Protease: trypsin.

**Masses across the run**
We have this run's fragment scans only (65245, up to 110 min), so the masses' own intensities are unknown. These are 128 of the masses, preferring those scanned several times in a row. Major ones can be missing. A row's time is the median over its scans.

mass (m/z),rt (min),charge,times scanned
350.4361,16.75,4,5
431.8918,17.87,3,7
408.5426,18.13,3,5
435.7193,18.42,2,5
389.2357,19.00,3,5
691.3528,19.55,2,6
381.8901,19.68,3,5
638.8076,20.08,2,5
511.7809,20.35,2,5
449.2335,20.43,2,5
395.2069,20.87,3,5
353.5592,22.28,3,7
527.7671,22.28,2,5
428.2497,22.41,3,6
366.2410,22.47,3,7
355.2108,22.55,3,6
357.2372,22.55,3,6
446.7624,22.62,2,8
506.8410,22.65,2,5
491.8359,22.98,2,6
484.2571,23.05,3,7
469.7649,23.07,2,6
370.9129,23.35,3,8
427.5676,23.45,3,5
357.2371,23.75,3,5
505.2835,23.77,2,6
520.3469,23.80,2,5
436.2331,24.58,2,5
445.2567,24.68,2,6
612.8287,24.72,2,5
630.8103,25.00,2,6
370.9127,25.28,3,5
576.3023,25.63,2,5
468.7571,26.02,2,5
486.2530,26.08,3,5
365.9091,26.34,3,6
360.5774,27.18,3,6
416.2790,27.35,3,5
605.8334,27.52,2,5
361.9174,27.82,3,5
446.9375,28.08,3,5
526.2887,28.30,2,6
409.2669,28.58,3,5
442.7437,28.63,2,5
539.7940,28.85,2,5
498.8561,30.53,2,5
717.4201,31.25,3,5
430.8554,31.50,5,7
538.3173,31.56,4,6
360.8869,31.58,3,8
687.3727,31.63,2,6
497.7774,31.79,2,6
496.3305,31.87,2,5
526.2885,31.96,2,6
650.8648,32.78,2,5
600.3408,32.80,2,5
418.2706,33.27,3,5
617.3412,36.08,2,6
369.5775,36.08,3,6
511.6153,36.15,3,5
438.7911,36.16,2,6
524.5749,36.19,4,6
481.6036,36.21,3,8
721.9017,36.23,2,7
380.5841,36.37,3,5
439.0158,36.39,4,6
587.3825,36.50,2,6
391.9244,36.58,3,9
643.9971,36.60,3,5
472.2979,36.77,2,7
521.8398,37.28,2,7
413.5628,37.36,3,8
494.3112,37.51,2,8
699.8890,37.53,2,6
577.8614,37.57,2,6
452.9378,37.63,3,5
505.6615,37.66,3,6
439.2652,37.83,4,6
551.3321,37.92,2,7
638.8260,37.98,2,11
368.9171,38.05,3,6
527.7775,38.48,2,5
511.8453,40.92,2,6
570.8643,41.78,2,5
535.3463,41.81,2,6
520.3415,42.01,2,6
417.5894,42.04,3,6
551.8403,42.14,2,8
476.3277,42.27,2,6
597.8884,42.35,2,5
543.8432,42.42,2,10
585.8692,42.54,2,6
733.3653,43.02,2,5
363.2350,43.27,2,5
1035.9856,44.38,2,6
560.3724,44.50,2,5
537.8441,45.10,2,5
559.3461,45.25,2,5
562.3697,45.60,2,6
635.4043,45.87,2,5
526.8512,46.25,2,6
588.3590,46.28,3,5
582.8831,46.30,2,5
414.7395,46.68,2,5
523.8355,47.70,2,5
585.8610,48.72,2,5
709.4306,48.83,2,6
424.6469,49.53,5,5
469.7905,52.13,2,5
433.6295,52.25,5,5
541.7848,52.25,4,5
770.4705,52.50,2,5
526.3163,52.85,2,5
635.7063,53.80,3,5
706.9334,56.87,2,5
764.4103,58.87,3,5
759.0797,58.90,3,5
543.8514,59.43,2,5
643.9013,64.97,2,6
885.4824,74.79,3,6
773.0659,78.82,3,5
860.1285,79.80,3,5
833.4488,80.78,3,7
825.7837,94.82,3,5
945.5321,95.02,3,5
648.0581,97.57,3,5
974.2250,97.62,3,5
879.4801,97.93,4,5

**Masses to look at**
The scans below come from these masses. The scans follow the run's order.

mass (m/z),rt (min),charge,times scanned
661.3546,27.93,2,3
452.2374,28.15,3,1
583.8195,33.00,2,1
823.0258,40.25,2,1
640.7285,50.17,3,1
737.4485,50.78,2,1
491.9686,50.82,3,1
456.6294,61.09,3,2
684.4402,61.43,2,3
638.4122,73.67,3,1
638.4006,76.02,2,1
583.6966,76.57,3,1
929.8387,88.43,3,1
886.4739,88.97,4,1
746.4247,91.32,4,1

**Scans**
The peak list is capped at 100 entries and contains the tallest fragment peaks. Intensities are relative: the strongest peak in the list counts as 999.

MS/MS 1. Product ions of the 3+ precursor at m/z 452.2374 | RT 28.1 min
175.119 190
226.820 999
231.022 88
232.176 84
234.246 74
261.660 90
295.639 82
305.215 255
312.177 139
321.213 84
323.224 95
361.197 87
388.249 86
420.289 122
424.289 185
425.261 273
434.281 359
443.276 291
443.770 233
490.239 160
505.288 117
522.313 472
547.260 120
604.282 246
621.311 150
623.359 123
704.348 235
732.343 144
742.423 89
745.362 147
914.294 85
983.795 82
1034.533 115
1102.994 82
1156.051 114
Explained peaks:
175.119	y1 +R
312.177	y2 +H
425.261	y3 +L
522.313	y4 +P
261.660	y4^2
623.359	y5 +T
361.197	b3 +RGF
490.239	b4 +E
547.260	b5 +G
604.282	b6 +G
732.343	b7 +Q
505.288	y4-NH3
704.348	a7
ID: RGFEGGQTPLHR (0.99)

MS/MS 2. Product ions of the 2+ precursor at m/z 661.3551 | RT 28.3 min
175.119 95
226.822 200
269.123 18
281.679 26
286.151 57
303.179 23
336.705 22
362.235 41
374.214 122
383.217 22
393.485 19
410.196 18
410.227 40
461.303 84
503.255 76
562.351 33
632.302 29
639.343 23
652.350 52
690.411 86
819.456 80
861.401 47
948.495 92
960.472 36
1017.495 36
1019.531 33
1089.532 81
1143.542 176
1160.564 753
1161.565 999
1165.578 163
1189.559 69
Explained peaks:
175.119	y1 +R
303.179	y2 +Q
374.214	y3 +A
503.255	y4 +Q[Deamidated]
632.302	y5 +E
861.401	y7 +TQ
960.472	y8 +V
362.235	b1 +[TMTpro]-G
461.303	b2 +V
562.351	b3 +T
690.411	b4 +Q
819.456	b5 +E
948.495	b6 +Q[Deamidated]
1019.531	b7 +A
286.151	y2-NH3
652.350	precursor-H2O^2
ID: [TMTpro]-GVTQEQ[Deamidated]AQR (0.99)

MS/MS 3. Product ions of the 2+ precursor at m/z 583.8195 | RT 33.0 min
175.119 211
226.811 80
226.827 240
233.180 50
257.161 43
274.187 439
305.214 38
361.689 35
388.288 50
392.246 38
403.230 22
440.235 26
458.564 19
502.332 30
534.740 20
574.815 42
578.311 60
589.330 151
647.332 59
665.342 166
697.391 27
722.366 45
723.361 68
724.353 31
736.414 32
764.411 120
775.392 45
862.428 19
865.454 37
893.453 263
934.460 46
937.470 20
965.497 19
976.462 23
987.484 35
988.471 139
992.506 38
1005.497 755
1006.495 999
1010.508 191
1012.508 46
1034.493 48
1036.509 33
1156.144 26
Explained peaks:
175.119	y1 +R
274.187	y2 +V
403.230	y3 +E
589.330	y5 +SV
775.392	y7 +GE
392.246	b1 +[TMTpro]-S
578.311	b3 +GE
665.342	b4 +S
764.411	b5 +V
893.453	b6 +E
257.161	y2-NH3
647.332	b4-H2O
736.414	a5
865.454	a6
574.815	precursor-H2O^2
305.214	whole tag
ID: [TMTpro]-SGESVEVR (0.99)

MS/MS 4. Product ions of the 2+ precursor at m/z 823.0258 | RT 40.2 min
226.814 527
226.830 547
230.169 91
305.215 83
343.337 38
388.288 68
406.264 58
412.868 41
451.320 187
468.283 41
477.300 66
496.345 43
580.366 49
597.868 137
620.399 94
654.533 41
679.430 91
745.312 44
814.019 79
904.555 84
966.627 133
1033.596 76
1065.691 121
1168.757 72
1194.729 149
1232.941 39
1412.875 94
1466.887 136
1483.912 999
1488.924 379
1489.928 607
Explained peaks:
451.320	y1 +K[TMTpro]
580.366	y2 +E
679.430	y3 +V
1168.757	y5 +GK[TMTpro]
620.399	y6^2 +A
406.264	b1 +[TMTpro]-T
477.300	b2 +A
966.627	b4 +GK[TMTpro]
1065.691	b5 +V
1194.729	b6 +E
597.868	b6^2
814.019	precursor-H2O^2
305.215	whole tag
ID: [TMTpro]-TAGK[TMTpro]VEK[TMTpro] (0.98)

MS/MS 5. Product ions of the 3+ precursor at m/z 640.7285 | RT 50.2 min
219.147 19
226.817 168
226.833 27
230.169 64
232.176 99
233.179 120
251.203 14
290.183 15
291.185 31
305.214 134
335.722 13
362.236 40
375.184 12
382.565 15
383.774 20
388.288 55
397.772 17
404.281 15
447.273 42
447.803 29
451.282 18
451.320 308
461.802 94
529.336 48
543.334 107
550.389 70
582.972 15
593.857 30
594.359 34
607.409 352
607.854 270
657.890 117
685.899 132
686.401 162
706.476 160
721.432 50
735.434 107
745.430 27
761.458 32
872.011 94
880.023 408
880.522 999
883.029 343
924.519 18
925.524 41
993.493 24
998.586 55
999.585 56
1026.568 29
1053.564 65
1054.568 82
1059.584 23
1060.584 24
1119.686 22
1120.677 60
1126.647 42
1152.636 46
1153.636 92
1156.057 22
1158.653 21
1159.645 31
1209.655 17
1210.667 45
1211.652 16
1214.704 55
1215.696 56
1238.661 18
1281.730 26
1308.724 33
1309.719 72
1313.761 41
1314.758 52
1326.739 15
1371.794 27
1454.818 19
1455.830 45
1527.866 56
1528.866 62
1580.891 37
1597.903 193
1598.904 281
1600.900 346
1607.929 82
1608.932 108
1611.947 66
Explained peaks:
451.320	y1 +K[TMTpro]
550.389	y2 +V
607.409	y3 +G
706.476	y4 +V
998.586	y6 +YE
1126.647	y7 +Q
362.236	b1 +[TMTpro]-G
397.772	b2^2 +K[TMTpro]
461.802	b3^2 +Q
543.334	b4^2 +Y
1214.704	b5 +E
607.854	b5^2
1313.761	b6 +V
685.899	b7^2 +G
735.434	b8^2 +V
305.214	whole tag
686.401	b7^2+i
999.585	y6+i
1314.758	b6+i
ID: [TMTpro]-GK[TMTpro]QYEVGVK[TMTpro] (0.99)

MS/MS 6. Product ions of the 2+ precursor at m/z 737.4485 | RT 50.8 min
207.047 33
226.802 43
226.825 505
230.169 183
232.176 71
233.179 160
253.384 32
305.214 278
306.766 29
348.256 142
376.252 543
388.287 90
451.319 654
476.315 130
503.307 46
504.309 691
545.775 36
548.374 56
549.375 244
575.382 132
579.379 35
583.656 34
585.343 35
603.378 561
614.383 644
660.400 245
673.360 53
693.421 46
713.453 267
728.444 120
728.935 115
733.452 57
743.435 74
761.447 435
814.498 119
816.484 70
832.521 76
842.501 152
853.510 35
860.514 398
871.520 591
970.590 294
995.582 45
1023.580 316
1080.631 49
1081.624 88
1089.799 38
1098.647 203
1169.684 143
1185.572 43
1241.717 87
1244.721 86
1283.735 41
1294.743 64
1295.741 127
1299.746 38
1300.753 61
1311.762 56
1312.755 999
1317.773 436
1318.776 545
Explained peaks:
451.319	y1 +K[TMTpro]
614.383	y2 +Y
713.453	y3 +V
814.498	y4 +T
871.520	y5 +G
970.590	y6 +V
1098.647	y7 +Q
376.252	b1 +[TMTpro]-A
504.309	b2 +Q
603.378	b3 +V
660.400	b4 +G
761.447	b5 +T
860.514	b6 +V
1023.580	b7 +Y
853.510	y5-H2O
1080.631	y7-H2O
1081.624	y7-NH3
743.435	b5-H2O
842.501	b6-H2O
348.256	a1
476.315	a2
575.382	a3
733.452	a5
832.521	a6
995.582	a7
728.444	precursor-H2O^2
728.935	precursor-NH3^2
305.214	whole tag
ID: [TMTpro]-AQVGTVYK[TMTpro] (0.99)

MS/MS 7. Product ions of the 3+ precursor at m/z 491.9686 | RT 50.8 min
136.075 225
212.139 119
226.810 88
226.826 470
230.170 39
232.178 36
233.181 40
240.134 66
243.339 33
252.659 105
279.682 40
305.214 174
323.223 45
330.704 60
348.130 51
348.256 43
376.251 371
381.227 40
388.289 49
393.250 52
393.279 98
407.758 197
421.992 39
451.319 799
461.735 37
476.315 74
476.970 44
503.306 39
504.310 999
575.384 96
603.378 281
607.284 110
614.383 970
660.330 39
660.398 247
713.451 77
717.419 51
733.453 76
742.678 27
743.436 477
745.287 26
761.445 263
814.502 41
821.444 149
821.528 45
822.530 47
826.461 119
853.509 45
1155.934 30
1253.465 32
The same neutral mass as scan 6, at another charge and at about the same time. Recurring here: scan 6's b2, b3, b4, b5, y1, y2, y3 and y4.
Explained peaks:
451.319	y1 +K[TMTpro]
614.383	y2 +Y
713.451	y3 +V
814.502	y4 +T
376.251	b1 +[TMTpro]-A
504.310	b2 +Q
603.378	b3 +V
660.398	b4 +G
761.445	b5 +T
853.509	y5-H2O
743.436	b5-H2O
348.256	a1
476.315	a2
575.384	a3
733.453	a5
136.075	Imm-Y
305.214	whole tag
ID: [TMTpro]-AQVGTVYK[TMTpro] (0.99)

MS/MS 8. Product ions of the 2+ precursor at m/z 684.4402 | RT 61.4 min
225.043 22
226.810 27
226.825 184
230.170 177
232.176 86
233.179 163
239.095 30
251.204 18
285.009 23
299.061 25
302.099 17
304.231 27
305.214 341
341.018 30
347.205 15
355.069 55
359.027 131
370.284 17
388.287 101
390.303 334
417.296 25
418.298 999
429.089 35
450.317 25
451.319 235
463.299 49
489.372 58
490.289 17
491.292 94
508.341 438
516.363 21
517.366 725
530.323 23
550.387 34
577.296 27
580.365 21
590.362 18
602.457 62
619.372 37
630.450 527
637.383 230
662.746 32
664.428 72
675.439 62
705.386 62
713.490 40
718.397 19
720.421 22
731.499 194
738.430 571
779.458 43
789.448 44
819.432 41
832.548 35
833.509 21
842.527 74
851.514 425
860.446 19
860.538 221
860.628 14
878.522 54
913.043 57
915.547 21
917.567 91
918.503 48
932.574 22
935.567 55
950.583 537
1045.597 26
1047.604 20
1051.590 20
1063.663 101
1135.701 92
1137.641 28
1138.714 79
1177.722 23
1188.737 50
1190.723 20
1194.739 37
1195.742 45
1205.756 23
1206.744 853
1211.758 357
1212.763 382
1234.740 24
Explained peaks:
451.319	y1 +K[TMTpro]
508.341	y2 +G
637.383	y3 +E
738.430	y4 +T
851.514	y5 +I
950.583	y6 +V
418.298	b1 +[TMTpro]-I
517.366	b2 +V
630.450	b3 +I
731.499	b4 +T
860.538	b5 +E
917.567	b6 +G
619.372	y3-H2O
720.421	y4-H2O
833.509	y5-H2O
932.574	y6-H2O
713.490	b4-H2O
842.527	b5-H2O
390.303	a1
489.372	a2
602.457	a3
832.548	a5
675.439	precursor-H2O^2
305.214	whole tag
ID: [TMTpro]-IVITEGK[TMTpro] (0.99)

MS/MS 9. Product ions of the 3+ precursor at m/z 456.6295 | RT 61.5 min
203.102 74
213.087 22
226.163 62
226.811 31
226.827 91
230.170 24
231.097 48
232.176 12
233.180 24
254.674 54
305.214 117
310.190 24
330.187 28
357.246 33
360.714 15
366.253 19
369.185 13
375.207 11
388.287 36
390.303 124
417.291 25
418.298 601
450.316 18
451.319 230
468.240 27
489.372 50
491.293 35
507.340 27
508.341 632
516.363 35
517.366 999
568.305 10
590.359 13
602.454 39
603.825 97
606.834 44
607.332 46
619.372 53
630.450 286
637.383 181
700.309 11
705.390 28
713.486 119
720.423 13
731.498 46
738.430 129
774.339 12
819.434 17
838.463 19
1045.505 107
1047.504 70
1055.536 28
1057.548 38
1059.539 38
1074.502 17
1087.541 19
The same neutral mass as scan 8, at another charge and at about the same time. Shared peaks include that scan's b1, b2, b3, b4, y1, y2, y3 and y4.
Explained peaks:
451.319	y1 +K[TMTpro]
226.163	y1^2
508.341	y2 +G
254.674	y2^2
637.383	y3 +E
738.430	y4 +T
418.298	b1 +[TMTpro]-I
517.366	b2 +V
630.450	b3 +I
731.498	b4 +T
619.372	y3-H2O
310.190	y3-H2O^2
720.423	y4-H2O
360.714	y4-H2O^2
713.486	b4-H2O
390.303	a1
489.372	a2
602.454	a3
203.102	int TE-CO
213.087	int TE-H2O
231.097	int TE
305.214	whole tag
ID: [TMTpro]-IVITEGK[TMTpro] (0.99)

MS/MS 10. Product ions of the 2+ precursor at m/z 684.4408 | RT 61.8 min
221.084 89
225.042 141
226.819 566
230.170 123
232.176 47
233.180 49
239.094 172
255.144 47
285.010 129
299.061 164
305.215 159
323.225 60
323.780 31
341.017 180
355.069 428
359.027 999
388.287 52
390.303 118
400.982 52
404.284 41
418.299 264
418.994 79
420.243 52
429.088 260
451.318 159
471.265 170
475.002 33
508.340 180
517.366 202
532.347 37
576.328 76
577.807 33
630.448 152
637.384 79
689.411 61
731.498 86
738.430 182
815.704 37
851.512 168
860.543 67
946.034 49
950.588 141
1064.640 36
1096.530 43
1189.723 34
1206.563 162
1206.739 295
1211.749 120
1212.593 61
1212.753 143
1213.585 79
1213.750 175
The same neutral mass as scan 9, in a different charge state and at about the same time. Shared peaks include that scan's b1, b2, b3, b4, y1, y2, y3 and y4.
Explained peaks:
451.318	y1 +K[TMTpro]
508.340	y2 +G
637.384	y3 +E
738.430	y4 +T
851.512	y5 +I
950.588	y6 +V
418.299	b1 +[TMTpro]-I
517.366	b2 +V
630.448	b3 +I
731.498	b4 +T
860.543	b5 +E
390.303	a1
305.215	whole tag
ID: [TMTpro]-IVITEGK[TMTpro] (0.99)

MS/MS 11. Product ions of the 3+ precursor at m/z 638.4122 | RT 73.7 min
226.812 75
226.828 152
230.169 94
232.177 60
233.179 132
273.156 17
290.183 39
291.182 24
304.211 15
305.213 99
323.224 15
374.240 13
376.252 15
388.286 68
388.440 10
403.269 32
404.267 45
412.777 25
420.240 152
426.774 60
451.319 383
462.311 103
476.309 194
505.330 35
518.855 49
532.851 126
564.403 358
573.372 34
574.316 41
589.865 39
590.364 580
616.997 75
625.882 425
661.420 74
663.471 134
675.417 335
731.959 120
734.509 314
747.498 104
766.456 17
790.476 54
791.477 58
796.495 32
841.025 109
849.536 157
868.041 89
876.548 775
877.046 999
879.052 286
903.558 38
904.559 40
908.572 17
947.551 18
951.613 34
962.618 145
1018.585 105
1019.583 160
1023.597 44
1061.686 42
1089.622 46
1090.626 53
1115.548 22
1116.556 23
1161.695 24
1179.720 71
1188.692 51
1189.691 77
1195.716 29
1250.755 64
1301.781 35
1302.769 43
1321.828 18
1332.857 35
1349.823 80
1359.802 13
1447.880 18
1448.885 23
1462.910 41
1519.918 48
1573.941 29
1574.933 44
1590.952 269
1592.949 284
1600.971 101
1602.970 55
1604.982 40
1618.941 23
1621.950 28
Explained peaks:
451.319	y1 +K[TMTpro]
564.403	y2 +L
663.471	y3 +V
734.509	y4 +A
849.536	y5 +D
962.618	y6 +L
1061.686	y7 +V
747.498	y8^2 +K[TMTpro]
420.240	b1 +[TMTpro]-D
426.774	b2^2 +K[TMTpro]
951.613	b3 +V
476.309	b3^2
532.851	b4^2 +L
1179.720	b5 +D
590.364	b5^2
1250.755	b6 +A
625.882	b6^2
1349.823	b7 +V
675.417	b7^2
1462.910	b8 +L
731.959	b8^2
1321.828	a7
305.213	whole tag
ID: [TMTpro]-DK[TMTpro]VLDAVLK[TMTpro] (0.99)

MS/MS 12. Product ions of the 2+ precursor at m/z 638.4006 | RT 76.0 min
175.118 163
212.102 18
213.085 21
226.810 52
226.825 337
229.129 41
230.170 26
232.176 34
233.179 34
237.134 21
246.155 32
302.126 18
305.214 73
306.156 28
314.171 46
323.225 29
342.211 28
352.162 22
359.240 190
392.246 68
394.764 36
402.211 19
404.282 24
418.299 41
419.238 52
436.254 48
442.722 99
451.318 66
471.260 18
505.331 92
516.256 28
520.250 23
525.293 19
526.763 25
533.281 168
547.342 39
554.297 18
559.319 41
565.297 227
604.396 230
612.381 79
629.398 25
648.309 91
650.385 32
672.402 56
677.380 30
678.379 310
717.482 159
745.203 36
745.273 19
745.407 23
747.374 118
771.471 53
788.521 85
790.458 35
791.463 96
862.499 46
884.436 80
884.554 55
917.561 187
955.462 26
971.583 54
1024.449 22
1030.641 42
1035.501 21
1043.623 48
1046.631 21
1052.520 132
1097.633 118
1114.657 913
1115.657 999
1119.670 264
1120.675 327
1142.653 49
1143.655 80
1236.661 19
Explained peaks:
175.118	y1 +R
246.155	y2 +A
359.240	y3 +L
559.319	y5 +AE
672.402	y6 +I
771.471	y7 +V
884.554	y8 +L
392.246	b1 +[TMTpro]-S
505.331	b2 +L
604.396	b3 +V
717.482	b4 +I
788.521	b5 +A
917.561	b6 +E
1030.641	b7 +L
229.129	y2-NH3
342.211	y3-NH3
471.260	y4-NH3
629.398	precursor-H2O^2
314.171	int IAE
305.214	whole tag
ID: [TMTpro]-SLVIAELAR (0.99)

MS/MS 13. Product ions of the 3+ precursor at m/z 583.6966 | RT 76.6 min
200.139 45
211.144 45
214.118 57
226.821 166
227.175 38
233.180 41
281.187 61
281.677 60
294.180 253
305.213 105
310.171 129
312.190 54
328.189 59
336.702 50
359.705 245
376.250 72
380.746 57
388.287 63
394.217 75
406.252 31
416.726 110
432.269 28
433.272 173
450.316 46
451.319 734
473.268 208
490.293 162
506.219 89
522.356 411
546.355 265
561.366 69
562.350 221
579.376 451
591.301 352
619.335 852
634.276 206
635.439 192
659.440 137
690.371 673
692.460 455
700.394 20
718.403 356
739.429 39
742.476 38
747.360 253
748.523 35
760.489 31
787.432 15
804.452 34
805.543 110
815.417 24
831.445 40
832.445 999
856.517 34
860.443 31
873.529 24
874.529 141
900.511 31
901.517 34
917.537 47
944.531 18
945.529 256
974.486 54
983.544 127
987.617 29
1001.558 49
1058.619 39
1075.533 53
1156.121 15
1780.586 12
Explained peaks:
451.319	y1 +K[TMTpro]
522.356	y2 +A
635.439	y3 +I
748.523	y4 +I
591.301	b3 +[TMTpro]-NGD
690.371	b4 +V
787.432	b5 +P
900.511	b6 +L
1001.558	b7 +T
983.544	b7-H2O
294.180	int PLT-H2O
312.190	int PLT
305.213	whole tag
901.517	b6+i
ID: [TMTpro]-NGDVPLTIIAK[TMTpro] (0.99)

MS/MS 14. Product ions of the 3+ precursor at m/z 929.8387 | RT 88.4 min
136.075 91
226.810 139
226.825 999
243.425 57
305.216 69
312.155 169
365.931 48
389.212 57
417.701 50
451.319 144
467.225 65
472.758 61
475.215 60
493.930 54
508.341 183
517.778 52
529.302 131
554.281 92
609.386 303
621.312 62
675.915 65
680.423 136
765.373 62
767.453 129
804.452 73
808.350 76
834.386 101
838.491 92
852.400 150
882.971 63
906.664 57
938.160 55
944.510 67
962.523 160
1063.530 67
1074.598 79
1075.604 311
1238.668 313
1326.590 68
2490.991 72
Explained peaks:
451.319	y1 +K[TMTpro]
508.341	y2 +G
609.386	y3 +T
680.423	y4 +A
767.453	y5 +S
838.491	y6 +A
804.452	b4
962.523	b6 +GT
1075.604	b7 +I
1238.668	b8 +Y
944.510	b6-H2O
312.155	int PDV
475.215	int YPDV
554.281	int PDVIE
136.075	Imm-Y
ID: [TMTpro]-WLAQ[Deamidated]GTIYPDVIESAASATGK[TMTpro] (0.95)

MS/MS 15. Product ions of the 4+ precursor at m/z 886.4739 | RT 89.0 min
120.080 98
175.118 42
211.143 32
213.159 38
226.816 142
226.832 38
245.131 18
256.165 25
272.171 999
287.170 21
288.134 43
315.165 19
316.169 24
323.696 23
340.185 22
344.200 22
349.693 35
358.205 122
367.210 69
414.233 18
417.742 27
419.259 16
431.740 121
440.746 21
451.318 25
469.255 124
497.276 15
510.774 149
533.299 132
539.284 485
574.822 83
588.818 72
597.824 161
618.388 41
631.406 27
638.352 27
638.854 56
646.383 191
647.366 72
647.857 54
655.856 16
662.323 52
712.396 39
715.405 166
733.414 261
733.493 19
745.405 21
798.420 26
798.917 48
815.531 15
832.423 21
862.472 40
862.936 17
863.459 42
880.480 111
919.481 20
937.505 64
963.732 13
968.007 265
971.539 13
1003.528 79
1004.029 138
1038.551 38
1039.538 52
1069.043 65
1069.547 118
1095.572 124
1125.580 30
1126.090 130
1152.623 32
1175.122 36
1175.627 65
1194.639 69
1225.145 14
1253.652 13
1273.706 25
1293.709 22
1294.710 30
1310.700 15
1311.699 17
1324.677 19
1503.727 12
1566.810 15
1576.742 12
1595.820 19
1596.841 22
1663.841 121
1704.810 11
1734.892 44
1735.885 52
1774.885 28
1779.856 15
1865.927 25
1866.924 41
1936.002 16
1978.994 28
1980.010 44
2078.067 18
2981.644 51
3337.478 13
Explained peaks:
175.118	y1 +R
272.171	y2 +P
662.323	y5 +FQD
1310.700	y8 +TK[TMTpro]D
655.856	y8^2
712.396	y9^2 +I
1595.820	y11 +GD
798.420	y11^2
862.936	y12^2 +E
919.481	y13^2 +L
968.007	y14^2 +P
1003.528	y15^2 +A
1069.043	y16^2 +M
1125.580	y17^2 +I
1175.122	y18^2 +V
419.259	b2 +[TMTpro]-GG
533.299	b3 +N
646.383	b4 +L
733.414	b5 +S
880.480	b6 +F
937.505	b7 +G
1038.551	b8 +T
1095.572	b9 +G
1194.639	b10 +V
1293.709	b11 +V
715.405	b5-H2O
862.472	b6-H2O
863.459	b6-NH3
618.388	a4
211.143	int PL
213.159	int VI
245.131	int IM
256.165	int GVV
315.165	int NLS
316.169	int IMA
340.185	int PLE
344.200	int VIM
120.080	Imm-F
798.917	y11^2+i
1004.029	y15^2+i
1069.547	y16^2+i
1175.627	y18^2+i
1294.710	b11+i
1311.699	y8+i
ID: [TMTpro]-GGNLSFGTGVVIMAPLEGDITK[TMTpro]DFQDPR (0.99)

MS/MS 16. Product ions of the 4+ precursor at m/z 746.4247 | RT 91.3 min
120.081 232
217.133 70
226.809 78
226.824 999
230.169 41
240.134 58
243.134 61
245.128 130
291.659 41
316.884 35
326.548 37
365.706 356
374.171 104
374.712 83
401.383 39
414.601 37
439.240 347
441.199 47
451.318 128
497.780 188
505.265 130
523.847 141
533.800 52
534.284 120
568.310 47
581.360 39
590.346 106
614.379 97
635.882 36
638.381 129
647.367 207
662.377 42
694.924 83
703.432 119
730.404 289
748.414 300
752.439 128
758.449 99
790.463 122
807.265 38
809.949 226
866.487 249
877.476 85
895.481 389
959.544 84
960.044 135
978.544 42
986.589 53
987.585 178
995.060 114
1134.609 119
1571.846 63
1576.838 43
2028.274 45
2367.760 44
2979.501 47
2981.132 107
Explained peaks:
451.318	y1 +K[TMTpro]
614.379	y2 +Y
523.847	y3^2 +K[TMTpro]
581.360	y4^2 +D
638.381	y5^2 +N
694.924	y6^2 +I
752.439	y7^2 +D
809.949	y8^2 +D
866.487	y9^2 +I
959.544	y11^2 +SV
995.060	y12^2 +A
534.284	b2 +[TMTpro]-DN
647.367	b3 +L
748.414	b4 +T
895.481	b5 +F
730.404	b4-H2O
877.476	b5-H2O
1134.609	b8-H2O
1576.838	b12-H2O
662.377	int NDK[TMTpro]
120.081	Imm-F
960.044	y11^2+i
ID: [TMTpro]-DNLTFVASVIDDINDK[TMTpro]YK[TMTpro] (0.90)

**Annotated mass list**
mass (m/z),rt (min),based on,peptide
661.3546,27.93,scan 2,[TMTpro]-GVTQEQ[Deamidated]AQR
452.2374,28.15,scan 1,RGFEGGQTPLHR
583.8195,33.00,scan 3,[TMTpro]-SGESVEVR
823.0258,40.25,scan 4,[TMTpro]-TAGK[TMTpro]VEK[TMTpro]
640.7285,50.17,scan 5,[TMTpro]-GK[TMTpro]QYEVGVK[TMTpro]
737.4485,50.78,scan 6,[TMTpro]-AQVGTVYK[TMTpro]
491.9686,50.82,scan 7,[TMTpro]-AQVGTVYK[TMTpro]
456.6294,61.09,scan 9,[TMTpro]-IVITEGK[TMTpro]
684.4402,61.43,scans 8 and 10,[TMTpro]-IVITEGK[TMTpro]
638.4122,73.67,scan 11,[TMTpro]-DK[TMTpro]VLDAVLK[TMTpro]
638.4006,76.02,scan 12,[TMTpro]-SLVIAELAR
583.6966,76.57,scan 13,[TMTpro]-NGDVPLTIIAK[TMTpro]
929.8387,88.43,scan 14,[TMTpro]-WLAQ[Deamidated]GTIYPDVIESAASATGK[TMTpro]
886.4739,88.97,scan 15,[TMTpro]-GGNLSFGTGVVIMAPLEGDITK[TMTpro]DFQDPR
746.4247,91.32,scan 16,[TMTpro]-DNLTFVASVIDDINDK[TMTpro]YK[TMTpro]